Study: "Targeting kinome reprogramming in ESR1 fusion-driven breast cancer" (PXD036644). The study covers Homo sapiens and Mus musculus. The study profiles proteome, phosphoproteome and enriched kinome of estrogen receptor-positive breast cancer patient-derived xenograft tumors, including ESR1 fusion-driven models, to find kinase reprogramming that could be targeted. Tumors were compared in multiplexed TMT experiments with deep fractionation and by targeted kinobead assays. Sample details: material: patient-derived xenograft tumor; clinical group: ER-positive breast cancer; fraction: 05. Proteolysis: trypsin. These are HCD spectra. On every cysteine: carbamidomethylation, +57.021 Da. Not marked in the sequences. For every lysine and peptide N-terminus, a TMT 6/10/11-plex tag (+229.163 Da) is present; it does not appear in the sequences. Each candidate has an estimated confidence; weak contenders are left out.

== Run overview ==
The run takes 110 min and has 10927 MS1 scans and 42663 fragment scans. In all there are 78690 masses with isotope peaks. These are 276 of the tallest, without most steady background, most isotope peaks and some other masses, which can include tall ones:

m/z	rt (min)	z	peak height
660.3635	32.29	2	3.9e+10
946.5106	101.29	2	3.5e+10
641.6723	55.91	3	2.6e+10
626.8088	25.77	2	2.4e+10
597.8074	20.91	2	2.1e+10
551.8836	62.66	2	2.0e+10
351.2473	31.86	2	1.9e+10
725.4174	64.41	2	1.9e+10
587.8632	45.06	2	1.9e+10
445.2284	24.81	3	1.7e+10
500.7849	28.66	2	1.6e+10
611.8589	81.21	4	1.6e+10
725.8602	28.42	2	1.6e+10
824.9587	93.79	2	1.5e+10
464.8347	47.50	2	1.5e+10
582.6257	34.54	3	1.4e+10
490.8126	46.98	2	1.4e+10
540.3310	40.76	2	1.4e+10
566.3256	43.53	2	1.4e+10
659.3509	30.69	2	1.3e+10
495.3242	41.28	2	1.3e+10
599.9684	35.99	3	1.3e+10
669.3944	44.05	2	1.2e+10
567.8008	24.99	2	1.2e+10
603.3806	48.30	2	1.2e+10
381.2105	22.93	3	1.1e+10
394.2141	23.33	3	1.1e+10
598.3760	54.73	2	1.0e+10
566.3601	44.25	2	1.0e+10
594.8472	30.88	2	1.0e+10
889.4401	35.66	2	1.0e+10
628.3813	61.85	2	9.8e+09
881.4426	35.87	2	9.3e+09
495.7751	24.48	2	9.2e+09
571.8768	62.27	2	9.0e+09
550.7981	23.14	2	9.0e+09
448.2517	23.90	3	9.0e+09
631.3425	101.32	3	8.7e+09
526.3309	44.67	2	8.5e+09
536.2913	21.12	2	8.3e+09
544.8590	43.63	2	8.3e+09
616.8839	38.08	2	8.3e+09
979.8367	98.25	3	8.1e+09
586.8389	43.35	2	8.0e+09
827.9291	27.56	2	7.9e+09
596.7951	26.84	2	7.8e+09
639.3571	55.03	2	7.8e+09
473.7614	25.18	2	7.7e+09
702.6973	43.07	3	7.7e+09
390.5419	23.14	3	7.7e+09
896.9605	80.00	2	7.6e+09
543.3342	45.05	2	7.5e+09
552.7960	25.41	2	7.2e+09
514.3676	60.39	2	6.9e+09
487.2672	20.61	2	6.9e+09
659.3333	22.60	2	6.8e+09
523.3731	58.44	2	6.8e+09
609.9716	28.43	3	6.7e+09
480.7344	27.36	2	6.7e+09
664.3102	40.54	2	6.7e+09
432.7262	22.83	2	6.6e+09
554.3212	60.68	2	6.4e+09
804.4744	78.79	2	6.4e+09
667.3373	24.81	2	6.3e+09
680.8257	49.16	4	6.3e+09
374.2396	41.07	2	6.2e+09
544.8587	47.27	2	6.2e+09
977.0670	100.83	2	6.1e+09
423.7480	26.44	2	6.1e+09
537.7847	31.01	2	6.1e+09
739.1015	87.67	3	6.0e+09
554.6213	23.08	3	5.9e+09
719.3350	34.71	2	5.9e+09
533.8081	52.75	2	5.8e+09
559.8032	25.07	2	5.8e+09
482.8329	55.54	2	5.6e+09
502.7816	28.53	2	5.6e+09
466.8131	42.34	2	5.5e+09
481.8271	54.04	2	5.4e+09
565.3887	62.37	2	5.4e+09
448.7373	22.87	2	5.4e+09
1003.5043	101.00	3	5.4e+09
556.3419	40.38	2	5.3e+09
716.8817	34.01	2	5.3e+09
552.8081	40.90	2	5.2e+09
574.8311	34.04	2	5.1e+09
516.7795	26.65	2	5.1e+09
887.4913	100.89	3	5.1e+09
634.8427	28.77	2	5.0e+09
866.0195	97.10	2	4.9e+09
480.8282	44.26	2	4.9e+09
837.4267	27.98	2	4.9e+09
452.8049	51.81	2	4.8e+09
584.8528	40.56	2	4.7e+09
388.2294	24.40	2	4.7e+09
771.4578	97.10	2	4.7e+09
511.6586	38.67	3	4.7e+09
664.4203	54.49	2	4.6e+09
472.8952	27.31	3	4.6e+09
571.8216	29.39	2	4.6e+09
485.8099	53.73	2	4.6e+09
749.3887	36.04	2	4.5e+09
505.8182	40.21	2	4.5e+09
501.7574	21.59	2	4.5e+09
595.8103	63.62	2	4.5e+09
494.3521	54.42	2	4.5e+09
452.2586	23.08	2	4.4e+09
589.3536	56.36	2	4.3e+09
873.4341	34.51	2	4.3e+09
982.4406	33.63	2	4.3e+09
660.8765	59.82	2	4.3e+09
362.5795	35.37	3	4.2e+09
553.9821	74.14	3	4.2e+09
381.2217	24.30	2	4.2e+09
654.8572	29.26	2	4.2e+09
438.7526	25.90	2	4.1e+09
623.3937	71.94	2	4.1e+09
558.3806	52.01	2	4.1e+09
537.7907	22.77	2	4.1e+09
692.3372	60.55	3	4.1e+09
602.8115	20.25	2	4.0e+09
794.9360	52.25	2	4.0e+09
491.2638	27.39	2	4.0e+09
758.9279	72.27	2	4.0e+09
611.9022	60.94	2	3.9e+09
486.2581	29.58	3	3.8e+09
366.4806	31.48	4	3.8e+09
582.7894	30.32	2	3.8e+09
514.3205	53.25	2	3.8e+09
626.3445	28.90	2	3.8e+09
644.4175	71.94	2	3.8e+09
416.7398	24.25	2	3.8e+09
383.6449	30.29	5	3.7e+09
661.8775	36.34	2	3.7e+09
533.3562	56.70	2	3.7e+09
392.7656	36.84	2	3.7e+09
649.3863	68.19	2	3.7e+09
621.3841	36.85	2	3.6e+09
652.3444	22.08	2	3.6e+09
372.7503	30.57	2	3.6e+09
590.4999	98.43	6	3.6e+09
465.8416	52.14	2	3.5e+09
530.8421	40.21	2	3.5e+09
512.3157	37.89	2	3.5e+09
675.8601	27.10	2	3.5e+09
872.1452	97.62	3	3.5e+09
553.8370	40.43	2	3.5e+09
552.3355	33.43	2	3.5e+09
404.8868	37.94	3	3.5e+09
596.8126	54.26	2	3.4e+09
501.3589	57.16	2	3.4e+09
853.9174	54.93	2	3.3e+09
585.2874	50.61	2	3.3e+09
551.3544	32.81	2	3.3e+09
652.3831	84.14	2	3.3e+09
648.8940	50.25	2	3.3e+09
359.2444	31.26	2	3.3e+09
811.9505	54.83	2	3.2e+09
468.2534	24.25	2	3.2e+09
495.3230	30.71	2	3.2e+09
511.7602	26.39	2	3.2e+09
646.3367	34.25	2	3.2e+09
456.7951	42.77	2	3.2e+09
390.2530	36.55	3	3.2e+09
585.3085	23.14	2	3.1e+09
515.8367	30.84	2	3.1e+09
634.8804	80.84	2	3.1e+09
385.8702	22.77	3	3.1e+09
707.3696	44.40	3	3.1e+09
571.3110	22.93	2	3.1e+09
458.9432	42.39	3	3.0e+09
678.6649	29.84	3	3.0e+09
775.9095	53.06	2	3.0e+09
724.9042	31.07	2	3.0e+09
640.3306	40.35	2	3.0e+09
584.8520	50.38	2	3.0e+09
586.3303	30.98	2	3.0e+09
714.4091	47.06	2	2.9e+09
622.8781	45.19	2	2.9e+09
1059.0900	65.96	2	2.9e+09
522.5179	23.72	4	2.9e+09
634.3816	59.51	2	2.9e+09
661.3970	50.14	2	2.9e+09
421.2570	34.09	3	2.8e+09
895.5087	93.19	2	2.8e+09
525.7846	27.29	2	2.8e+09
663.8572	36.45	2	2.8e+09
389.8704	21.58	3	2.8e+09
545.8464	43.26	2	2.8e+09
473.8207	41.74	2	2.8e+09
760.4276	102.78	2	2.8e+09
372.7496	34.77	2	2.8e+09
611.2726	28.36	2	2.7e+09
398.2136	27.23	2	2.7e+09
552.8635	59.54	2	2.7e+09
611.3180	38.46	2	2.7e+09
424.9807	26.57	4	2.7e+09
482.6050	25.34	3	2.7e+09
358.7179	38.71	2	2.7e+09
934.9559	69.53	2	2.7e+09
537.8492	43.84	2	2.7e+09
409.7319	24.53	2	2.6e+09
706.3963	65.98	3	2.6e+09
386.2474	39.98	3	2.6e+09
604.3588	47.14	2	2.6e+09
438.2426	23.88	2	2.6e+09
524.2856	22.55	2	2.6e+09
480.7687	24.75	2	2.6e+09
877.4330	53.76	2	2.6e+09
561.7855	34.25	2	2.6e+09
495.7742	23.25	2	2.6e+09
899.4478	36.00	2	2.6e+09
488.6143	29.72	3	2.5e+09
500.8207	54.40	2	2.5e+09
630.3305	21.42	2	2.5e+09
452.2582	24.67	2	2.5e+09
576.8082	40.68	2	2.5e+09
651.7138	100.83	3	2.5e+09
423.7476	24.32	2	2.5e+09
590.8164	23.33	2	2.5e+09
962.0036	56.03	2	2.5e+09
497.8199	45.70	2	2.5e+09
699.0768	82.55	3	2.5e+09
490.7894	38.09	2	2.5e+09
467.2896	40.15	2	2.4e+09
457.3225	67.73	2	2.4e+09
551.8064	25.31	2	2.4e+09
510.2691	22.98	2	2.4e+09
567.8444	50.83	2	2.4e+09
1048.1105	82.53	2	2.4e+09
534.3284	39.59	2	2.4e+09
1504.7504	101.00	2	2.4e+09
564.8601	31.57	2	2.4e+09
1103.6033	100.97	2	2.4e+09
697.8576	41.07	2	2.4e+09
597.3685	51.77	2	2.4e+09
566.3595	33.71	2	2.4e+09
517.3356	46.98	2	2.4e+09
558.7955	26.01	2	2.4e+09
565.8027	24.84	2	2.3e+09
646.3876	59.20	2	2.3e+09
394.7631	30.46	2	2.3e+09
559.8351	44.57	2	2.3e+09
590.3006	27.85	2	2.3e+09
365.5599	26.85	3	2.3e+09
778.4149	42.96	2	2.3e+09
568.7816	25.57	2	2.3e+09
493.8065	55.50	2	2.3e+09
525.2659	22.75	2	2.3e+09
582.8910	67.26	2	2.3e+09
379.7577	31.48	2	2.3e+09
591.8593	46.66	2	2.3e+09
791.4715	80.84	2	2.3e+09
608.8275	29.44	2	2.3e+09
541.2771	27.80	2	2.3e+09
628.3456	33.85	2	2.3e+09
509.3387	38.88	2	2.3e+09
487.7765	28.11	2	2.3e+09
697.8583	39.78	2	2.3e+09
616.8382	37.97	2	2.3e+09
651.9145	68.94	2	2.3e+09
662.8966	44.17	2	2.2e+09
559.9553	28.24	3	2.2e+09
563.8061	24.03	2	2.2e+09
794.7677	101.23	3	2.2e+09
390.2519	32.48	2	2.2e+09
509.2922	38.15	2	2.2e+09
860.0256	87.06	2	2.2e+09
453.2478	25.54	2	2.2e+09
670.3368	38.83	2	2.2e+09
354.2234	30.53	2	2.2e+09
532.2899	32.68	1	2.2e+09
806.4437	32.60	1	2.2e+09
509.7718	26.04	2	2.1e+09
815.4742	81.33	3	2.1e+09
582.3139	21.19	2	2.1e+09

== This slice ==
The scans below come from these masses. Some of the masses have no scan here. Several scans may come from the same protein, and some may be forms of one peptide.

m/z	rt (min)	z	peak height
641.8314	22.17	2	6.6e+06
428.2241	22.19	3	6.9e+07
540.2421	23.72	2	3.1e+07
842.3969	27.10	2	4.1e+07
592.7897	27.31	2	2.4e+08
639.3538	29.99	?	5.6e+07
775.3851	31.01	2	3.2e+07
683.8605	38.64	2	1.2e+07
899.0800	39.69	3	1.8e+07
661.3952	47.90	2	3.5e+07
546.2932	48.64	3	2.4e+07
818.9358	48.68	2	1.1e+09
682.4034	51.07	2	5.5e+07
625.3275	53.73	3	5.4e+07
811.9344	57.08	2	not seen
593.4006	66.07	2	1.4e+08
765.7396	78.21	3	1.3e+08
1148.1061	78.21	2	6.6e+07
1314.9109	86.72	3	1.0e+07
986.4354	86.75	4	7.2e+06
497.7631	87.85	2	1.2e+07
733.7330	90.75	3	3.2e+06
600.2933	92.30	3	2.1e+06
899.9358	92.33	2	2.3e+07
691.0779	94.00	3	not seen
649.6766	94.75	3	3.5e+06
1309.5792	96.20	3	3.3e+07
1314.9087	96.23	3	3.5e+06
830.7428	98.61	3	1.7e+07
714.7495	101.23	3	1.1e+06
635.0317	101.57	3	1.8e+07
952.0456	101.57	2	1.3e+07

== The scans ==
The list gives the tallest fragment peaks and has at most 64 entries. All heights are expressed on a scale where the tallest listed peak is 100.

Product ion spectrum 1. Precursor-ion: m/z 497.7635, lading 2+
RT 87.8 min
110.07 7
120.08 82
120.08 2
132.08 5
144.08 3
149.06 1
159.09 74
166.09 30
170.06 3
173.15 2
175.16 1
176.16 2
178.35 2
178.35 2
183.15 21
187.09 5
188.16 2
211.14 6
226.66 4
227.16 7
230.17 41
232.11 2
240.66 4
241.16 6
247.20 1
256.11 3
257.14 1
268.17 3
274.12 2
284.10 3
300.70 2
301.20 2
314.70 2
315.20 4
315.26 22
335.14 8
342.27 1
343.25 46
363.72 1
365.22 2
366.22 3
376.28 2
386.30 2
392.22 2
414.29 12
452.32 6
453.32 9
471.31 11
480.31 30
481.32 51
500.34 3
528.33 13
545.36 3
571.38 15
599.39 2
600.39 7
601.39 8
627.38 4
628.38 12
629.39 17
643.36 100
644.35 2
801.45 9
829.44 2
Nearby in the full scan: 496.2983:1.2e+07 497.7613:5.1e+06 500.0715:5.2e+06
Fragment assignments:
643.36 → b5+
120.08 → imm F
159.09 → imm W
343.25 → b1+
230.17 → cleaved tag
166.09 → y1+
315.26 → a1+
528.33 → b4+
414.29 → b2+
471.31 → b3+
801.45 → a6+
500.34 → a4+
386.30 → a2+
829.44 → b6+
Best match: LAGGDWF
Match probability: 98%

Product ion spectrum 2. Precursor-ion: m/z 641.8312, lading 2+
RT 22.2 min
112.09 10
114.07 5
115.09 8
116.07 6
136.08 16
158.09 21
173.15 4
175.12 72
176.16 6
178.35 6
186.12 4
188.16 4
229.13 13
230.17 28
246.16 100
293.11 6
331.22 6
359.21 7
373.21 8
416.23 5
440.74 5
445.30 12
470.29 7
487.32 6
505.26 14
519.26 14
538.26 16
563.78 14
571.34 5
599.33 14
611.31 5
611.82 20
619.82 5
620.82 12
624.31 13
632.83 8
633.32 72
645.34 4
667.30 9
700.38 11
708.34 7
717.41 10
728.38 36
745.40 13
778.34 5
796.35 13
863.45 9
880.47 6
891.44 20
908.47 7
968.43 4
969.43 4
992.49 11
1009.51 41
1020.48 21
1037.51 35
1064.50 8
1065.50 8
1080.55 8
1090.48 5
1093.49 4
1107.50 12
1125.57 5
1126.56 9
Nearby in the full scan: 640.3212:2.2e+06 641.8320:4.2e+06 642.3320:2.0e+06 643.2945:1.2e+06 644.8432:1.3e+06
Fragment assignments:
246.16 → y2+
175.12 → y1+
633.32 → precursor-NH3++
1009.51 → a6+
728.38 → b4-NH3+
1037.51 → b6+
230.17 → cleaved tag
1020.48 → b6-NH3+
158.09 → y1-NH3+
891.44 → b5-NH3+
538.26 → y4+
136.08 → imm Y
519.26 → b6++
599.33 → b3-NH3+
796.35 → y6+
745.40 → b4+
229.13 → y2-NH3+
717.41 → a4+
112.09 → imm R-NH3
667.30 → y5+
373.21 → b4++
632.83 → precursor-H2O++
908.47 → b5+
470.29 → b2-NH3+
880.47 → a5+
331.22 → b1+
487.32 → b2+
293.11 → EY internal
778.34 → y6-H2O+
Best match: TREEYEAR
Match probability: 99%

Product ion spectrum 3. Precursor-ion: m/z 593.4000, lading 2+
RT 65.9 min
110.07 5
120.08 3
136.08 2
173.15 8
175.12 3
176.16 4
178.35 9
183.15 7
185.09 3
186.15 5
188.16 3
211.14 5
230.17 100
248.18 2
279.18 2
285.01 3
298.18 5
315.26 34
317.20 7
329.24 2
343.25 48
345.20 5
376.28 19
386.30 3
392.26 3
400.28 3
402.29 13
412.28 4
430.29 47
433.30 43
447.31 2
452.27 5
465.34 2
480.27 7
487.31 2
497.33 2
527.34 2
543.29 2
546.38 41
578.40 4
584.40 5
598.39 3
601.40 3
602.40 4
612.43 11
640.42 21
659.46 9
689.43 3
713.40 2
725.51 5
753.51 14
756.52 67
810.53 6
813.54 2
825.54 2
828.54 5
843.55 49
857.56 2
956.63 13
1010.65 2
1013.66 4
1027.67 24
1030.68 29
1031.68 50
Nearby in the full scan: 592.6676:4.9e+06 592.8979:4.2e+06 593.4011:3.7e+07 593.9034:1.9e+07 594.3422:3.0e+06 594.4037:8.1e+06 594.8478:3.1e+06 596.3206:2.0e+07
Fragment assignments:
230.17 → cleaved tag
756.52 → y5+
843.55 → y6+
343.25 → b1+
430.29 → b2+
433.30 → y2+
546.38 → y3+
315.26 → a1+
640.42 → b4+
376.28 → y1+
753.51 → b5+
402.29 → a2+
612.43 → a4+
659.46 → y4+
183.15 → PI-CO internal
810.53 → b6+
298.18 → SPI internal
211.14 → PI internal
725.51 → a5+
584.40 → precursor-H2O++
412.28 → b2-H2O+
185.09 → SP internal
825.54 → y6-H2O+
527.34 → b3+
Best match: LSPILGK
Match probability: 50%
Runners-up: LSPIIGK [30%]; LSPLLGK [15%]
Leucine and isoleucine cannot be told apart here.

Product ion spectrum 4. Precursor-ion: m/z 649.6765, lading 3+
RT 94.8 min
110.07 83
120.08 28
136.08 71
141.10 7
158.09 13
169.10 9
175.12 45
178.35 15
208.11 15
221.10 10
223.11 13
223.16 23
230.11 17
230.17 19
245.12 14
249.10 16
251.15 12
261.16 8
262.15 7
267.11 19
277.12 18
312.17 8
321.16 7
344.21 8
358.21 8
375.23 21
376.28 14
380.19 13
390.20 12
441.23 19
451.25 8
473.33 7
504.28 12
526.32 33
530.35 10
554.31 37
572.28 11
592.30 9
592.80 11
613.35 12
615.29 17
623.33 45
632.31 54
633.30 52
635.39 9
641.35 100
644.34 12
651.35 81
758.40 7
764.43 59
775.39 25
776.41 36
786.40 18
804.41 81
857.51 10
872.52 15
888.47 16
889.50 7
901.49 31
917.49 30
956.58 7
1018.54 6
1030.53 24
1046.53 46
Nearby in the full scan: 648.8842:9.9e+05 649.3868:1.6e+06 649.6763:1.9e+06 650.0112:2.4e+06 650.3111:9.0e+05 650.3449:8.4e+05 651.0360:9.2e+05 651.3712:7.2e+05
Fragment assignments:
641.35 → b4+
110.07 → imm H
651.35 → y5+
804.41 → b5+
136.08 → imm Y
764.43 → y6+
1046.53 → b7+
175.12 → y1+
623.33 → b4-H2O+
554.31 → b3+
776.41 → a5+
526.32 → a3+
901.49 → y7+
917.49 → b6+
120.08 → imm F
1030.53 → y8+
223.16 → HI-CO internal
375.23 → y3+
230.17 → cleaved tag
441.23 → b2+
267.11 → EH internal
786.40 → b5-H2O+
277.12 → FE internal
249.10 → EH-H2O internal
245.12 → y2-NH3+
158.09 → y1-NH3+
380.19 → IEH internal
390.20 → IFE internal
251.15 → HI internal
504.28 → y4+
613.35 → a4+
592.80 → b8++ 13C
592.30 → b8++
261.16 → IF internal
358.21 → y3-NH3+
451.25 → y7++
262.15 → y2+
889.50 → a6+
1018.54 → a7+
Best match: D(-18.01)NLSYIEHIFEISR
Match probability: 85%

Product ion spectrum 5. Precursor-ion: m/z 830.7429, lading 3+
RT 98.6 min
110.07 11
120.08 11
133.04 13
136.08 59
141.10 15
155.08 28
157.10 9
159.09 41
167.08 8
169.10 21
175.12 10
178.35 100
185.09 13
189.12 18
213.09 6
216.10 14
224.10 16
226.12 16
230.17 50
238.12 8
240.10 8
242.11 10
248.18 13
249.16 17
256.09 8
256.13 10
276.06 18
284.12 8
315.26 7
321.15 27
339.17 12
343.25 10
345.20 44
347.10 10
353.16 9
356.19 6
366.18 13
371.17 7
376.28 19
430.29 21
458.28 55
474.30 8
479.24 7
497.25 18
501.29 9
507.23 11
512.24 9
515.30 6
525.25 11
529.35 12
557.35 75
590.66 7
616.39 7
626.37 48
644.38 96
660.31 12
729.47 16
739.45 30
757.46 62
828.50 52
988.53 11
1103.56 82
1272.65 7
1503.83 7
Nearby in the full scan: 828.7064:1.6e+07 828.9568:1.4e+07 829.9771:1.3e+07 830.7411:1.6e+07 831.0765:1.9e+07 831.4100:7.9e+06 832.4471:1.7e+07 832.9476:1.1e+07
Fragment assignments:
644.38 → b4+
1103.56 → b8+
557.35 → b3+
757.46 → b5+
136.08 → imm Y
458.28 → b2+
828.50 → b6+
230.17 → cleaved tag
626.37 → b4-H2O+
345.20 → b1+
159.09 → imm W
739.45 → b5-H2O+
155.08 → PG internal
430.29 → a2+
169.10 → PA internal
276.06 → CD internal
189.12 → y2+
226.12 → QP internal
224.10 → GPS-H2O internal
729.47 → a5+
141.10 → PA-CO internal
216.10 → SQ internal
133.04 → imm C(cam)
185.09 → PS internal
339.17 → PGPS internal
529.35 → a3+
988.53 → b7+
525.25 → PGPSW internal
256.13 → PAS internal
242.11 → GPS internal
347.10 → ACD internal
157.10 → PS-CO internal
353.16 → PSW-H2O internal
512.24 → PASQQ internal
167.08 → PS-H2O internal
238.12 → PAS-H2O internal
284.12 → DPA internal
371.17 → PSW internal
616.39 → a4+
213.09 → DP internal
Best match: DLVSLACDPASQQPGPSWYLG
Match probability: 90%

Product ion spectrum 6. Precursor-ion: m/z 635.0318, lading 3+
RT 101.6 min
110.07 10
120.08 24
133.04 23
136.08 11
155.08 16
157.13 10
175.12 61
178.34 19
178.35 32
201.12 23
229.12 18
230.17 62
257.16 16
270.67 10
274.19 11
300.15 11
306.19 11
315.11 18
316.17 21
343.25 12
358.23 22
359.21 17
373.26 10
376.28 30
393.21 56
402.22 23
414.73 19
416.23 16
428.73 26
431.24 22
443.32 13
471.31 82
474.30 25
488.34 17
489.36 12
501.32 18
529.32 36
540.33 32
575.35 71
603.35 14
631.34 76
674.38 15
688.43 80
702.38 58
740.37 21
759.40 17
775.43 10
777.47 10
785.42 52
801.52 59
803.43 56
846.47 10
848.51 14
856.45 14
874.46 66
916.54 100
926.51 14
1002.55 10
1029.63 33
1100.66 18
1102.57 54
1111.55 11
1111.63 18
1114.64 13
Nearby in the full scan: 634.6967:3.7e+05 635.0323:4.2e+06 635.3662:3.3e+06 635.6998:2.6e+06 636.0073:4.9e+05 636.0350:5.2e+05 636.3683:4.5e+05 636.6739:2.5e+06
Fragment assignments:
916.54 → y8+
471.31 → b3+
688.43 → y6+
631.34 → b4+
575.35 → y5+
874.46 → b7+
230.17 → cleaved tag
175.12 → y1+
801.52 → y7+
702.38 → b5+
803.43 → b6+
1102.57 → b9+
785.42 → b6-H2O+
1029.63 → y9+
474.30 → y4+
133.04 → imm C(cam)
201.12 → TV internal
358.23 → b2+
1100.66 → y10+
229.12 → ID internal
257.16 → y2-NH3+
674.38 → a5+
856.45 → b7-H2O+
603.35 → a4+
443.32 → a3+
274.19 → y2+
300.15 → AID internal
775.43 → a6+
373.26 → y3+
846.47 → a7+
Best match: AGLCATAIDILTTVVR
Match probability: 99%

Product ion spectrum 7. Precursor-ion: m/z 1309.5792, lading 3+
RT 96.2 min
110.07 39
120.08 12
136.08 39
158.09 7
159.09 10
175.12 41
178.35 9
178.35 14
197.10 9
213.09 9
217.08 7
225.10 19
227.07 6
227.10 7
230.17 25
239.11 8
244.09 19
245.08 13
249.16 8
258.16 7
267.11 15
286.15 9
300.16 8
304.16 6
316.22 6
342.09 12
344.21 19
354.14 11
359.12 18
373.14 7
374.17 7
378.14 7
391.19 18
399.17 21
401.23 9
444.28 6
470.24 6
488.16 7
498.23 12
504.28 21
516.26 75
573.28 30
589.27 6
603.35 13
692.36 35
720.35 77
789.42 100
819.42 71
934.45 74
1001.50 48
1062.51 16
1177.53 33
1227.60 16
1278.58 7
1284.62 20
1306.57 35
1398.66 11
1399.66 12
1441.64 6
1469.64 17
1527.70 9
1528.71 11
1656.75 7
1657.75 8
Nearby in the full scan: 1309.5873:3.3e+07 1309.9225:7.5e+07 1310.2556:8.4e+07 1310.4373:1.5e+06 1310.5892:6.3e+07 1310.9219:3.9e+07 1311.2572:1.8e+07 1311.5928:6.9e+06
Fragment assignments:
789.42 → y6+
720.35 → b5+
516.26 → b3+
934.45 → b7+
819.42 → b6+
1001.50 → y8+
175.12 → y1+
136.08 → imm Y
110.07 → imm H
1306.57 → b10+
692.36 → a5+
1177.53 → b9+
573.28 → b4+
230.17 → cleaved tag
399.17 → PDW internal
504.28 → y4+
1284.62 → y11+
244.09 → DQ internal
225.10 → SH internal
344.21 → b1+
359.12 → DQD internal
391.19 → y3+
1469.64 → b11+
1062.51 → b8+
1227.60 → y10+
267.11 → HE internal
245.08 → DE internal
603.35 → y5+
498.23 → PDWV internal
120.08 → imm F
1399.66 → y12+ 13C
1398.66 → y12+
1528.71 → y13+ 13C
354.14 → SHE internal
159.09 → imm W
197.10 → SH-CO internal
1527.70 → y13+
213.09 → PD internal
286.15 → WV internal
401.23 → b2+
1657.75 → y14+ 13C
300.16 → IAD internal
239.11 → HE-CO internal
258.16 → WV-CO internal
373.14 → QDE internal
158.09 → y1-NH3+
227.10 → PE internal
488.16 → DQDE internal
1278.58 → a10+
217.08 → SE internal
374.17 → y3-NH3+
1656.75 → y14+
304.16 → y2+
1441.64 → a11+
227.07 → DE-H2O internal
316.22 → a1+
Best match: NGDGFVDQDEYIADMFSHEENGPEPDWVLSER
Match probability: 99%

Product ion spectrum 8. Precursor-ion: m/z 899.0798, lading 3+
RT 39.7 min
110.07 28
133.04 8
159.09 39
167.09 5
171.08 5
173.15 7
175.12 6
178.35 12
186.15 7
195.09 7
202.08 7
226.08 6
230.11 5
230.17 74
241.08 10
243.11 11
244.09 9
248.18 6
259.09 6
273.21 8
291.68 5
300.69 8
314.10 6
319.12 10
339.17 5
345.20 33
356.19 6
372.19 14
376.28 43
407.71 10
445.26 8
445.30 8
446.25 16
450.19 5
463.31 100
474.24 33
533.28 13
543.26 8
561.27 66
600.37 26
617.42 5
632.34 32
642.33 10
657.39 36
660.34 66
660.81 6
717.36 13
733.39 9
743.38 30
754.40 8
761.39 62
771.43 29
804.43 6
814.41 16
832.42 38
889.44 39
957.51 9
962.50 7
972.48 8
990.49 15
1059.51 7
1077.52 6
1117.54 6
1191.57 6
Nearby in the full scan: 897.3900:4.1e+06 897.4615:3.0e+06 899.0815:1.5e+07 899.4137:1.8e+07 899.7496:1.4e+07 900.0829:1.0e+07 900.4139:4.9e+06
Fragment assignments:
463.31 → y2+
230.17 → cleaved tag
660.34 → b4+
561.27 → b3+
761.39 → b5+
376.28 → y1+
889.44 → b7+
159.09 → imm W
832.42 → b6+
657.39 → y4+
474.24 → b2+
345.20 → b1+
632.34 → a4+
743.38 → b5-H2O+
771.43 → y5+
110.07 → imm H
600.37 → y3+
814.41 → b6-H2O+
446.25 → a2+
990.49 → b8+
533.28 → a3+
241.08 → EE-H2O internal
642.33 → b4-H2O+
733.39 → a5+
957.51 → y6+
244.09 → NE internal
972.48 → b8-H2O+
133.04 → imm C(cam)
543.26 → b3-H2O+
300.69 → y3++
754.40 → y5-NH3+
445.30 → y2-H2O+
195.09 → GH internal
1059.51 → b9-H2O+
202.08 → SN internal
962.50 → a8+
1191.57 → b10+
1117.54 → y7+
226.08 → NE-H2O internal
804.43 → a6+
1077.52 → b9+
259.09 → EE internal
167.09 → GH-CO internal
230.11 → TAG internal
291.68 → y3-H2O++
Best match: DESVTAGTSNEEECWNGHSK
Match probability: 99%

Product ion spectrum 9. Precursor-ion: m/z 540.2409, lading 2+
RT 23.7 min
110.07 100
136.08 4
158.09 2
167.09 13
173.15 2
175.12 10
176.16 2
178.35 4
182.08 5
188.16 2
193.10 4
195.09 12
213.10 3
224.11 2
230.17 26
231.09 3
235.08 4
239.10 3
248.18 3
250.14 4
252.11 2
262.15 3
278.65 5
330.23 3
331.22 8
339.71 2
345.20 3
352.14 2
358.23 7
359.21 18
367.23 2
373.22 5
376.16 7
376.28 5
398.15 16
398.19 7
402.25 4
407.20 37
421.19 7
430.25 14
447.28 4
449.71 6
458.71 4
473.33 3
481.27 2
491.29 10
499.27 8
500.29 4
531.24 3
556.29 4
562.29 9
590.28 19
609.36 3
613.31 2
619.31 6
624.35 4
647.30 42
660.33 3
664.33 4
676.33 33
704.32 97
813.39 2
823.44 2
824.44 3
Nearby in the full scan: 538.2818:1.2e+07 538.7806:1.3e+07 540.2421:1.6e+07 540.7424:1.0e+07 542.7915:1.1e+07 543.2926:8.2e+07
Fragment assignments:
110.07 → imm H
704.32 → b5+
647.30 → b4+
676.33 → a5+
230.17 → cleaved tag
590.28 → b3+
359.21 → b1+
430.25 → b2+
167.09 → GH-CO internal
195.09 → GH internal
562.29 → a3+
331.22 → a1+
421.19 → b6++
376.16 → y3+
619.31 → a4+
449.71 → b7++
182.08 → y1+
402.25 → a2+
136.08 → imm Y
531.24 → precursor-H2O++
239.10 → y2+
252.11 → GGH internal
Best match: EACGGHGY
Match probability: 99%

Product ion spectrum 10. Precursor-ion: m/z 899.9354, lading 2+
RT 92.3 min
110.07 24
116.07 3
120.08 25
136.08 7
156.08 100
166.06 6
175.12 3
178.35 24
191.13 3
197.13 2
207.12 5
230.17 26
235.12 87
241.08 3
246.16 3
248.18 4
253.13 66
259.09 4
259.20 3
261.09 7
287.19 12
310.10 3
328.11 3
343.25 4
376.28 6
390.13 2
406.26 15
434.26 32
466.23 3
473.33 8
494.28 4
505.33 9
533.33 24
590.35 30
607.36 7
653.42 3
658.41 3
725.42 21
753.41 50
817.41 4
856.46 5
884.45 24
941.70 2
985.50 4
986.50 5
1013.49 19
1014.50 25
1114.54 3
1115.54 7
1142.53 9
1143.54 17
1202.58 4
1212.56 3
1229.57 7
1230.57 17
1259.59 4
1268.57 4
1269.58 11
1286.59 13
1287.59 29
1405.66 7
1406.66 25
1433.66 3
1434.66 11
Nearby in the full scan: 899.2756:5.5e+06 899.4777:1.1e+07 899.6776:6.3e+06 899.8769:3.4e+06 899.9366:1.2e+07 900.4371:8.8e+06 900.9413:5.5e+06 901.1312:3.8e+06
Fragment assignments:
156.08 → y1+
235.12 → y2-H2O+
253.13 → y2+
753.41 → b5+
434.26 → b2+
590.35 → b4+
230.17 → cleaved tag
120.08 → imm F
110.07 → imm H
533.33 → b3+
884.45 → b6+
725.42 → a5+
1013.49 → b7+
406.26 → a2+
1286.59 → b10+
287.19 → b1+
1142.53 → b8+
505.33 → a3+
261.09 → ME internal
1229.57 → b9+
136.08 → imm Y
1405.66 → a11+
856.46 → a6+
1268.57 → b10-H2O+
985.50 → a7+
259.09 → EE internal
1114.54 → a8+
1433.66 → b11+
241.08 → EE-H2O internal
259.20 → a1+
390.13 → MEE internal
Best match: GFVGYMEESGFLPH
Match probability: 99%

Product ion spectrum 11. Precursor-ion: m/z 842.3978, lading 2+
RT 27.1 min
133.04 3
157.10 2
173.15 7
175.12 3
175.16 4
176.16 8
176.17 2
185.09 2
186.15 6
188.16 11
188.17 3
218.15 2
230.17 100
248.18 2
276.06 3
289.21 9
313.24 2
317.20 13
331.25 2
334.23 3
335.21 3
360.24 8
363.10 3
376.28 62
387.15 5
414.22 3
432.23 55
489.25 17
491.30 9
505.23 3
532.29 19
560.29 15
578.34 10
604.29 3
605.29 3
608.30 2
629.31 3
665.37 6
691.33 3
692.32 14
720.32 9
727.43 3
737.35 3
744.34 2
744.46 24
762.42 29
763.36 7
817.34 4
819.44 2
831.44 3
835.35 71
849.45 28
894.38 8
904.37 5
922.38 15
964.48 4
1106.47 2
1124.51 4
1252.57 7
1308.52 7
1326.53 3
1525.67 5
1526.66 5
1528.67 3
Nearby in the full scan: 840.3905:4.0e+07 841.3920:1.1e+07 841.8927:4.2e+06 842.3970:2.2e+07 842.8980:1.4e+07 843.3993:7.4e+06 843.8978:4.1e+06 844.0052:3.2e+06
Fragment assignments:
230.17 → cleaved tag
835.35 → b6+
376.28 → y1+
432.23 → b2+
762.42 → y5+
849.45 → y6+
532.29 → a4+
489.25 → b3+
560.29 → b4+
922.38 → b7+
692.32 → a5+
317.20 → b1+
578.34 → y3+
720.32 → b5+
289.21 → a1+
491.30 → y2+
894.38 → a7+
1308.52 → b11+
1252.57 → y10+
665.37 → y4+
387.15 → DSPS internal
904.37 → b7-H2O+
817.34 → b6-H2O+
964.48 → y7+
1124.51 → y8+
831.44 → y6-H2O+
363.10 → CDS internal
276.06 → CD internal
133.04 → imm C(cam)
414.22 → b2-H2O+
185.09 → SP internal
1106.47 → b9+
157.10 → SP-CO internal
Best match: SDGACDSPSSDK
Match probability: 99%

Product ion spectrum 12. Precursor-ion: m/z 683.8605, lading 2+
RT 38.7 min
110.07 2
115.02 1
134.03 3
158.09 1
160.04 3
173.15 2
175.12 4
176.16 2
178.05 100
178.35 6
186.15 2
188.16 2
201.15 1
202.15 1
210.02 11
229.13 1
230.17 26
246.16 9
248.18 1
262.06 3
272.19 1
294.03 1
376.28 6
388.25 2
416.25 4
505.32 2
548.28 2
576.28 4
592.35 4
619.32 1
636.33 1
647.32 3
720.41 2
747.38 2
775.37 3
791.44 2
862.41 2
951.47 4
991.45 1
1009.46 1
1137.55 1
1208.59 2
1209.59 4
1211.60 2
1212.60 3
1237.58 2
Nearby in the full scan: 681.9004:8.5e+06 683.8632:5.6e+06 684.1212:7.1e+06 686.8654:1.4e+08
Fragment assignments:
230.17 → cleaved tag
376.28 → y1+
576.28 → b2+
592.35 → y3+
416.25 → b1+
951.47 → y6+
775.37 → b4+
647.32 → b3+
388.25 → a1+
791.44 → y5+
548.28 → a2+
505.32 → y2+
720.41 → y4+
862.41 → b5+
747.38 → a4+
619.32 → a3+
991.45 → b6+
Best match: WCAQSEK
Match probability: 99%

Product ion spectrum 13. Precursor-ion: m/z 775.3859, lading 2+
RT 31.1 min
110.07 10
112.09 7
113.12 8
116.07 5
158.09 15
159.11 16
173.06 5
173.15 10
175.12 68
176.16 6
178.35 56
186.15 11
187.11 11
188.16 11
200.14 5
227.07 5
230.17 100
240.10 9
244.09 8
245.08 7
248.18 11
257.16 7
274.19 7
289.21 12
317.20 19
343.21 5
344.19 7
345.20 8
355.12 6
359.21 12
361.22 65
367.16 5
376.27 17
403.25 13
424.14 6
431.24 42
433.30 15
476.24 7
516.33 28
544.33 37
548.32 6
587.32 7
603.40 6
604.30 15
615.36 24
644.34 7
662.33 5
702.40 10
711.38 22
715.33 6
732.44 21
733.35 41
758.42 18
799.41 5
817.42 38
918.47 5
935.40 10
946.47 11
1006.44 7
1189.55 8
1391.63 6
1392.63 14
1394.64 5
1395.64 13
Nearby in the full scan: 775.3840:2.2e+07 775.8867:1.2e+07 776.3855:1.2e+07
Fragment assignments:
230.17 → cleaved tag
175.12 → y1+
361.22 → y3+
431.24 → b2+
733.35 → y6+
817.42 → b6+
544.33 → b3+
516.33 → a3+
615.36 → b4+
317.20 → b1+
159.11 → SV-CO internal
604.30 → y5+
158.09 → y1-NH3+
403.25 → a2+
289.21 → a1+
187.11 → SV internal
946.47 → b7+
702.40 → b5+
935.40 → y8+
244.09 → QD internal
1189.55 → b9+
476.24 → y4+
344.19 → y3-NH3+
274.19 → y2+
1006.44 → y9+
257.16 → y2-NH3+
245.08 → DE internal
112.09 → imm R-NH3
715.33 → y6-H2O+
799.41 → b6-H2O+
918.47 → a7+
227.07 → DE-H2O internal
343.21 → y3-H2O+
Best match: SNLASDEQDSVR
Match probability: 99%

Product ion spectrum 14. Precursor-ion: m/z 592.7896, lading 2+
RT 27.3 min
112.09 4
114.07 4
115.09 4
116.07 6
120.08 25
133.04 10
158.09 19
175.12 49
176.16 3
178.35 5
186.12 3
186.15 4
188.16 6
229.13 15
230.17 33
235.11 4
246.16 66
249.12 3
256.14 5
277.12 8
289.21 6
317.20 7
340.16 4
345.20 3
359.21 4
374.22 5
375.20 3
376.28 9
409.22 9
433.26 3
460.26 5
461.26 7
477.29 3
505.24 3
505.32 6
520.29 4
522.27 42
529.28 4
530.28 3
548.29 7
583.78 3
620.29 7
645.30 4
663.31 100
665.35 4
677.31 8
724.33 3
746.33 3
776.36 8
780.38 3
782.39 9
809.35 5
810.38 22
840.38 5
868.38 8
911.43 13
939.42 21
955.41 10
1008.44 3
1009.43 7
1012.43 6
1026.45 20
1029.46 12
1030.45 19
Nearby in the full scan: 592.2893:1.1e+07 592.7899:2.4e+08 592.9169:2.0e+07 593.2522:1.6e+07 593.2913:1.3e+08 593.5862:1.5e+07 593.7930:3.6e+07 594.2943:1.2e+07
Fragment assignments:
663.31 → b5+
246.16 → y2+
175.12 → y1+
522.27 → y4+
230.17 → cleaved tag
120.08 → imm F
810.38 → b6+
939.42 → b7+
158.09 → y1-NH3+
229.13 → y2-NH3+
911.43 → a7+
782.39 → a6+
277.12 → FE internal
868.38 → y8+
461.26 → b3+
548.29 → b4+
317.20 → b1+
289.21 → a1+
374.22 → b2+
112.09 → imm R-NH3
520.29 → a4+
645.30 → b5-H2O+
433.26 → a3+
583.78 → precursor-H2O++
530.28 → b4-H2O+
249.12 → FE-CO internal
375.20 → y3+
505.24 → y4-NH3+
724.33 → y6+
Best match: SGSSDFEAR
Match probability: 99%

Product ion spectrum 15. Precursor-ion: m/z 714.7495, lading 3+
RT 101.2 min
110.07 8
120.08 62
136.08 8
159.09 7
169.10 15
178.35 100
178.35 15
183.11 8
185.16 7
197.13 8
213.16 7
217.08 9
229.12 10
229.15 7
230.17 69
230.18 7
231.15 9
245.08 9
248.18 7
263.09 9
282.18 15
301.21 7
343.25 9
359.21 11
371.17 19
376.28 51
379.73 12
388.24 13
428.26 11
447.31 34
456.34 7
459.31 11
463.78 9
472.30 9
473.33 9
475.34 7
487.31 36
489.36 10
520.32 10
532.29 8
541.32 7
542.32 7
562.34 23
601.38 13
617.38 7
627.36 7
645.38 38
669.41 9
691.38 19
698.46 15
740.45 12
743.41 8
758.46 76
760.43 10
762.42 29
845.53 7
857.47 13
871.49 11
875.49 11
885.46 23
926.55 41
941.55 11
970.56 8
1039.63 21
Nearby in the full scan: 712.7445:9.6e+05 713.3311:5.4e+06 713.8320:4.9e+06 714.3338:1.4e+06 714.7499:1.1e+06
Fragment assignments:
758.46 → b5+
230.17 → cleaved tag
376.28 → y1+
926.55 → b7+
645.38 → b4+
447.31 → y2+
762.42 → y5+
562.34 → y3+
1039.63 → b8+
691.38 → y4+
282.18 → LPA internal
740.45 → b5-H2O+
875.49 → y6+
532.29 → b3+
617.38 → a4+
627.36 → b4-H2O+
Best match: SQSLLPAIVELAEDAK
Match probability: 99%

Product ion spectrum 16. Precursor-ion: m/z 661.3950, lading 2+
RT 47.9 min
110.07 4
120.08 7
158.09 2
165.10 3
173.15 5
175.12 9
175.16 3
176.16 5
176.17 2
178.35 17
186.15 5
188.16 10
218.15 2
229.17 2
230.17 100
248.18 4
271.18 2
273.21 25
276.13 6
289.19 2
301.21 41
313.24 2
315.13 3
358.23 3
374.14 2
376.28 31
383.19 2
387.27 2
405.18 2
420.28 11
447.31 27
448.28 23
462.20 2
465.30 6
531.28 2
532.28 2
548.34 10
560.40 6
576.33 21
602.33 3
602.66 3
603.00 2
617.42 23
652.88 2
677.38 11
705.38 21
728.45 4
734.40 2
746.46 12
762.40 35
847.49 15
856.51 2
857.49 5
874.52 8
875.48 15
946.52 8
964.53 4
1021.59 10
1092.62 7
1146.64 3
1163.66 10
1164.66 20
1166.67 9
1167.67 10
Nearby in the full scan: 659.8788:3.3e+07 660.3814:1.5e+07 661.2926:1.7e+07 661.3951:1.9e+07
Fragment assignments:
230.17 → cleaved tag
301.21 → b1+
762.40 → b5+
376.28 → y1+
447.31 → y2+
273.21 → a1+
617.42 → y4+
448.28 → b2+
576.33 → b3+
705.38 → b4+
875.48 → b6+
847.49 → a6+
746.46 → y5+
677.38 → a4+
420.28 → a2+
1021.59 → y7+
548.34 → a3+
946.52 → b7+
874.52 → y6+
120.08 → imm F
560.40 → y3+
276.13 → FQ internal
857.49 → y6-NH3+
728.45 → y5-H2O+
315.13 → QEG internal
652.88 → precursor-NH3++
734.40 → a5+
856.51 → y6-H2O+
462.20 → FQEG internal
405.18 → FQE internal
Best match: AFQEGIAK
Match probability: 99%

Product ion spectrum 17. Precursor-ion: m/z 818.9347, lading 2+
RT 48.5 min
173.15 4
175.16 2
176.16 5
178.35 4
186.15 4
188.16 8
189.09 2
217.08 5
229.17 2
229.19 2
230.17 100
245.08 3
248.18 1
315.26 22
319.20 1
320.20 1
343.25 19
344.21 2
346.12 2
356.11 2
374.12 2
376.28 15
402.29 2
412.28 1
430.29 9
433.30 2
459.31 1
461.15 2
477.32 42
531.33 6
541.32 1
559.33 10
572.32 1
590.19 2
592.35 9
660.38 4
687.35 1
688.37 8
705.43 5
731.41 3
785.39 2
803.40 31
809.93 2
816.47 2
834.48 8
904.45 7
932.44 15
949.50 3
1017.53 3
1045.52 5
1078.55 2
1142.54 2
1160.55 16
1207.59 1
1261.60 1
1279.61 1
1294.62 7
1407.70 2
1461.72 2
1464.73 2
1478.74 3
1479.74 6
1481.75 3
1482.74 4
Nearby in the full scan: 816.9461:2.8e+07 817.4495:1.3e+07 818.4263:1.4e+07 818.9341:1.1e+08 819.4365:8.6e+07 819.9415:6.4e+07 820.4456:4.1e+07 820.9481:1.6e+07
Fragment assignments:
230.17 → cleaved tag
477.32 → y2+
803.40 → b5+
315.26 → a1+
343.25 → b1+
1160.55 → b8+
932.44 → b6+
376.28 → y1+
559.33 → b3+
430.29 → b2+
592.35 → y3+
688.37 → b4+
834.48 → y5+
904.45 → a6+
1294.62 → y9+
531.33 → a3+
705.43 → y4+
1045.52 → b7+
217.08 → SE internal
660.38 → a4+
949.50 → y6+
1017.53 → a7+
245.08 → ED internal
1078.55 → y7+
816.47 → y5-H2O+
402.29 → a2+
461.15 → SEED internal
1142.54 → b8-H2O+
809.93 → precursor-H2O++
356.11 → EED-H2O internal
189.09 → SE-CO internal
346.12 → SEE internal
785.39 → b5-H2O+
374.12 → EED internal
459.31 → y2-H2O+
1261.60 → b9+
1207.59 → y8+
412.28 → b2-H2O+
541.32 → b3-H2O+
Best match: ISEEDELDTK
Match probability: 99%

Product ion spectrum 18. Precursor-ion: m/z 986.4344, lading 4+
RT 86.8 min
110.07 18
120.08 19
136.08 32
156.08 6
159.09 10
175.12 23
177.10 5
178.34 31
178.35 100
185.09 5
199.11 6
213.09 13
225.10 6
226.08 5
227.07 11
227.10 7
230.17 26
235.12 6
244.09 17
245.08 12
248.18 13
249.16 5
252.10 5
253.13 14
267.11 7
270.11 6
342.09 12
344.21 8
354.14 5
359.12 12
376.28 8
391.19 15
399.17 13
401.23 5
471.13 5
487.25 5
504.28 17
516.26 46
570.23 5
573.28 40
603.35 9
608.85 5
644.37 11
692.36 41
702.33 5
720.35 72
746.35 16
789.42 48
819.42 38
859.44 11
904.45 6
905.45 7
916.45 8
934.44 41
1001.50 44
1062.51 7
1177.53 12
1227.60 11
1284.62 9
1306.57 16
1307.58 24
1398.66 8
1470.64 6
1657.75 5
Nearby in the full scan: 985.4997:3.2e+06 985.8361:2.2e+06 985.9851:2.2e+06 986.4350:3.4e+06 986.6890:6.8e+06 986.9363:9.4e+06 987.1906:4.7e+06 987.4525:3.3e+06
Against scan 7, this peptide measures about 15.99 Da heavier. Shared peaks include scan 7's y3+, y4+, y5+, y6+, y8+, y10+, y11+ and y12+.
Fragment assignments:
720.35 → b5+
789.42 → y6+
516.26 → b3+
1001.50 → y8+
934.44 → b7+
692.36 → a5+
573.28 → b4+
819.42 → b6+
136.08 → imm Y
230.17 → cleaved tag
1307.58 → b10+ 13C
175.12 → y1+
120.08 → imm F
110.07 → imm H
504.28 → y4+
244.09 → DQ internal
1306.57 → b10+
391.19 → y3+
399.17 → PDW internal
213.09 → PD internal
1177.53 → b9+
245.08 → DE internal
359.12 → DQD internal
227.07 → DE-H2O internal
1227.60 → y10+
159.09 → imm W
603.35 → y5+
1284.62 → y11+
1398.66 → y12+
344.21 → b1+
267.11 → HE internal
227.10 → PE internal
1062.51 → b8+
225.10 → SH internal
904.45 → y7+
199.11 → PE-CO internal
185.09 → PD-CO internal
354.14 → SHE internal
487.25 → y4-NH3+
401.23 → b2+
Best match: NGDGFVDQDEYIADM(+15.99)FSHEENGPEPDWVLSER
Match probability: 99%

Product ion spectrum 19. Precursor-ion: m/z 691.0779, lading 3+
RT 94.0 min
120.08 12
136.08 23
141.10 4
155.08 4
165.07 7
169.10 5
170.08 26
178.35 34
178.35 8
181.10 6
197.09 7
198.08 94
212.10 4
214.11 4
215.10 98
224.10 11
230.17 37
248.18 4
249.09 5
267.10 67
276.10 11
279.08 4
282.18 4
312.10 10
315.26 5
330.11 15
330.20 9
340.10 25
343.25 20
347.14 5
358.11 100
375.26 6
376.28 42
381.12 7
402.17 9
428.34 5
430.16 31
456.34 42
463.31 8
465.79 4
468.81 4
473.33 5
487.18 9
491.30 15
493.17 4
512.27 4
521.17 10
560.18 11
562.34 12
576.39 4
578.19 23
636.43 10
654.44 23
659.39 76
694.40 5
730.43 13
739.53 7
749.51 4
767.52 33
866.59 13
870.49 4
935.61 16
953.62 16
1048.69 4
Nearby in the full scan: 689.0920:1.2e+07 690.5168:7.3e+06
Fragment assignments:
659.39 → y4+
376.28 → y1+
456.34 → b2+
230.17 → cleaved tag
767.52 → b5+
654.44 → b4+
343.25 → b1+
935.61 → b7-H2O+
953.62 → b7+
491.30 → y2+
866.59 → b6+
730.43 → y5+
562.34 → y3+
636.43 → b4-H2O+
330.20 → y4++
739.53 → a5+
428.34 → a2+
347.14 → M(+15.99)QA internal
315.26 → a1+
749.51 → b5-H2O+
1048.69 → b8-H2O+
Best match: LIPTLVSIM(+15.99)QAPADK
Match probability: 99%

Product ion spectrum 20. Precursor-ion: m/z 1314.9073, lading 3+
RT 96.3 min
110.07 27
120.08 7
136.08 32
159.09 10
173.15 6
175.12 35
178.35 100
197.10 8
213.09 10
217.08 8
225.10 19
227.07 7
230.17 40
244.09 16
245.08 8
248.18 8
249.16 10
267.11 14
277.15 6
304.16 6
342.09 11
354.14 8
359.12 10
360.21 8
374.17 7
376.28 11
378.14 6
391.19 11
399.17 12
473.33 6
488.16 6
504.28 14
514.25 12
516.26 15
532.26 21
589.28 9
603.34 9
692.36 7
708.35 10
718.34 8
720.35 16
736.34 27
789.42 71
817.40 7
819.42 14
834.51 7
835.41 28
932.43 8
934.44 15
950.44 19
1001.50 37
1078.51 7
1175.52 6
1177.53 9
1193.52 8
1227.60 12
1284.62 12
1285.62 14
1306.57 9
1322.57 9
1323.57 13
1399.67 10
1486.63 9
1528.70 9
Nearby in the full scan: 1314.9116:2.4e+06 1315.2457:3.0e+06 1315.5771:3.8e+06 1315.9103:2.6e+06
Same neutral mass as scan 18, at another charge, but 10 min later. Recurring here: scan 18's y1+, y3+, y4+, y5+, y6+, y8+, y10+ and y11+.
Fragment assignments:
789.42 → y6+
230.17 → cleaved tag
1001.50 → y8+
175.12 → y1+
136.08 → imm Y
110.07 → imm H
720.35 → b5+
516.26 → b3+
934.44 → b7+
504.28 → y4+
1285.62 → y11+ 13C
819.42 → b6+
399.17 → PDW internal
1284.62 → y11+
1227.60 → y10+
391.19 → y3+
359.12 → DQD internal
159.09 → imm W
1177.53 → b9+
1306.57 → b10+
603.34 → y5+
354.14 → SHE internal
692.36 → a5+
374.17 → y3-NH3+
120.08 → imm F
304.16 → y2+
488.16 → DQDE internal
Best match: NGDGFVDQDEYIADM(+15.99)FSHEENGPEPDWVLSER
Match probability: 90%

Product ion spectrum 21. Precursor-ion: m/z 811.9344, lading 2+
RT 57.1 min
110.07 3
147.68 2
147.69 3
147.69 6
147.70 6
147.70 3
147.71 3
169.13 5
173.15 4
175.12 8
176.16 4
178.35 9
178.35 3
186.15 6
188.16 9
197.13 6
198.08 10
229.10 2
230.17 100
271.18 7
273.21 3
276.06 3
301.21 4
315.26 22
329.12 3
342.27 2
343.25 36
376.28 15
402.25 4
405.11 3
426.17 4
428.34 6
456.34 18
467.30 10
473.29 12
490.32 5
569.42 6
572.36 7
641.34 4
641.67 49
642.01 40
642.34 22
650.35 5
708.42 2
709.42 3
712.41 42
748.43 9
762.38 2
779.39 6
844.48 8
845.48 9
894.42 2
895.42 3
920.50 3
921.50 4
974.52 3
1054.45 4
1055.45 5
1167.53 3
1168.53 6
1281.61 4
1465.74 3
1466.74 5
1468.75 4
Fragment assignments:
230.17 → cleaved tag
343.25 → b1+
315.26 → a1+
456.34 → b2+
376.28 → y1+
473.29 → y2-NH3+
844.48 → b5+
569.42 → b3+
428.34 → a2+
779.39 → y4+
650.35 → y3+
490.32 → y2+
1054.45 → y6+
1167.53 → y7+
405.11 → CDE internal
894.42 → y5+
Best match: LILCDECNK
Match probability: 99%

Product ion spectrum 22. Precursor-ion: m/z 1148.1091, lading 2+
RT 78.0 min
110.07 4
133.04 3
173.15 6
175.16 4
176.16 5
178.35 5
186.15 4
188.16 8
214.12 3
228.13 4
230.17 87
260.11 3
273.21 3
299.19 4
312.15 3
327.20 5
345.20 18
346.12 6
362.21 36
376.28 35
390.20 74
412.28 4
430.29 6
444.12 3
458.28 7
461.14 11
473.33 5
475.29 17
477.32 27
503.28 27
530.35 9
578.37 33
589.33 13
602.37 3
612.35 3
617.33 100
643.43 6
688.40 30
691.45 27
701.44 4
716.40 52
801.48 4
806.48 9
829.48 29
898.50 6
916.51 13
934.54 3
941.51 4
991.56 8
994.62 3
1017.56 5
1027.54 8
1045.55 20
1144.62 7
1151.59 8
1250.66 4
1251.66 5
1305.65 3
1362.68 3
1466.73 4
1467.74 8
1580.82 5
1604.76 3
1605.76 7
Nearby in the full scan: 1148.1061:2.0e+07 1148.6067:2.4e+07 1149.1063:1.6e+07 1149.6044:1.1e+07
Fragment assignments:
617.33 → b3+
230.17 → cleaved tag
390.20 → b1+
716.40 → b4+
362.21 → a1+
376.28 → y1+
578.37 → y3+
688.40 → a4+
829.48 → b5+
691.45 → y4+
477.32 → y2+
503.28 → b2+
1045.55 → b7+
475.29 → a2+
916.51 → b6+
589.33 → a3+
461.14 → CGQD internal
806.48 → y5+
991.56 → y7+
1151.59 → y8+
1027.54 → b7-H2O+
1144.62 → b8+
346.12 → CGQ internal
898.50 → b6-H2O+
1251.66 → y9+ 13C
1017.56 → a7+
327.20 → INV internal
228.13 → IN internal
1466.73 → y11+
1250.66 → y9+
801.48 → a5+
1604.76 → b12+
260.11 → VC internal
1362.68 → y10-NH3+
934.54 → y6+
133.04 → imm C(cam)
214.12 → NV internal
Best match: CINVLSEVCGQDITTK
Match probability: 99%

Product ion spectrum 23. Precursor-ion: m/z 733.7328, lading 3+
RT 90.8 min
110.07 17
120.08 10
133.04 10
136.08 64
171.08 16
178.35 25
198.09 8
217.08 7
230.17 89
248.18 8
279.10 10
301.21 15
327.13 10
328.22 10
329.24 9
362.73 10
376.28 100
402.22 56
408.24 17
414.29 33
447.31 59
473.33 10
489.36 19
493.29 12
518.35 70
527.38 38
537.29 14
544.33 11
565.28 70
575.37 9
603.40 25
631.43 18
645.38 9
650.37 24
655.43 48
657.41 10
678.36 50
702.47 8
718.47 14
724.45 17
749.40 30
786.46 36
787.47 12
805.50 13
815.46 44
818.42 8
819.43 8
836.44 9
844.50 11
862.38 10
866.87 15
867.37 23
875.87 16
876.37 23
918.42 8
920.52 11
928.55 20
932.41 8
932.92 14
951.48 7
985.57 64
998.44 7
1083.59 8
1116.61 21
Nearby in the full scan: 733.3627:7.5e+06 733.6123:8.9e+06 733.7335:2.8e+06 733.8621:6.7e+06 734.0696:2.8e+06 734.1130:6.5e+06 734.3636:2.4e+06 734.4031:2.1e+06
Fragment assignments:
376.28 → y1+
230.17 → cleaved tag
518.35 → y3+
136.08 → imm Y
985.57 → b7+
447.31 → y2+
655.43 → b4+
815.46 → b5+
527.38 → b3+
414.29 → b2+
1116.61 → b8+
928.55 → b6+
631.43 → y4+
301.21 → b1+
718.47 → y5+
805.50 → y6+
787.47 → a5+
920.52 → y7+
133.04 → imm C(cam)
279.10 → YD internal
1083.59 → y8+
Best match: ALIQCLGMYDSSLAAK
Match probability: 99%

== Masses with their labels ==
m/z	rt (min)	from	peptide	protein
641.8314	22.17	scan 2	TREEYEAR	BAZ1B
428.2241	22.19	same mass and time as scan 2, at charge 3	TREEYEAR	BAZ1B
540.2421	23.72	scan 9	EACGGHGY	ACOX3
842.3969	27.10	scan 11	SDGACDSPSSDK	BAZ1B
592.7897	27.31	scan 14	SGSSDFEAR	ACOX3
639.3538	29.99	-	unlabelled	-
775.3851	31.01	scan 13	SNLASDEQDSVR	PPP2R1A
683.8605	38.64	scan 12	WCAQSEK	IPO9
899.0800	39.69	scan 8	DESVTAGTSNEEECWNGHSK	GPC6
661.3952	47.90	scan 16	AFQEGIAK	BAZ1B
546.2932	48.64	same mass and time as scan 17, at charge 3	ISEEDELDTK	PEA15
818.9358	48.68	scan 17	ISEEDELDTK	PEA15
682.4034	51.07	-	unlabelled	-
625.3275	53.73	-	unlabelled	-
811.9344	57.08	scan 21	LILCDECNK	BAZ1B
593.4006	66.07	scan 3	LSPILGK (I or L uncertain)	PPP2R1A (or a close relative)
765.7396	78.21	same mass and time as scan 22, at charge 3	CINVLSEVCGQDITTK	PPP2R1A
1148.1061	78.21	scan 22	CINVLSEVCGQDITTK	PPP2R1A
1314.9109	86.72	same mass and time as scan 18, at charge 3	NGDGFVDQDEYIADM(+15.99)FSHEENGPEPDWVLSER	RCN1
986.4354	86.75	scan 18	NGDGFVDQDEYIADM(+15.99)FSHEENGPEPDWVLSER	RCN1
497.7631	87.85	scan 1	LAGGDWF	PPP2R1A
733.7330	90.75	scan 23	ALIQCLGMYDSSLAAK	ACOX3
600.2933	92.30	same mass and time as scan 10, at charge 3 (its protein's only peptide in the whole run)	GFVGYMEESGFLPH	TM9SF1 (rests on one peptide)
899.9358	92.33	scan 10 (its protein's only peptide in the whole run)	GFVGYMEESGFLPH	TM9SF1 (rests on one peptide)
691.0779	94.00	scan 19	LIPTLVSIM(+15.99)QAPADK	IPO9
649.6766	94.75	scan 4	D(-18.01)NLSYIEHIFEISR	PEA15
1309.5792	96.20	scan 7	NGDGFVDQDEYIADMFSHEENGPEPDWVLSER	RCN1
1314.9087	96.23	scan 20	NGDGFVDQDEYIADM(+15.99)FSHEENGPEPDWVLSER	RCN1
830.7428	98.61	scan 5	DLVSLACDPASQQPGPSWYLG	NFIC
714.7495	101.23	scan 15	SQSLLPAIVELAEDAK	PPP2R1A (or a close relative)
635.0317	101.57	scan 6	AGLCATAIDILTTVVR	IPO9
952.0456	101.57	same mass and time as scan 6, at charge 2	AGLCATAIDILTTVVR	IPO9

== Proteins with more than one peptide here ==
- Scans 1, 3, 13, 15 and 22: 5 peptides of Serine/threonine-protein phosphatase 2A 65 kDa regulatory subunit A alpha isoform (PPP2R1A, P30153). These scans cover residues 135-141, 210-221, 352-358, 401-416 and 504-519 of its 589 residues. 2 of the peptides could also come from a close relative.
- Scans 2, 11, 16 and 21: 4 peptides of Tyrosine-protein kinase BAZ1B (BAZ1B, Q9UIG0). These scans cover residues 34-41, 152-163, 886-893 and 1199-1207 of its 1483 residues.
- Scans 4 and 17: 2 peptides of Astrocytic phosphoprotein PEA-15 (PEA15, Q15121). These scans cover residues 58-71 and 89-98 of its 130 residues.
- Scans 6, 12 and 19: 3 peptides of Importin-9 (IPO9, Q96P70). These scans cover residues 89-95, 647-661 and 664-679 of its 1041 residues.
- Scans 9, 14 and 23: 3 peptides of Peroxisomal acyl-coenzyme A oxidase 3 (ACOX3, O15254). These scans cover residues 105-120, 424-431 and 539-547 of its 700 residues.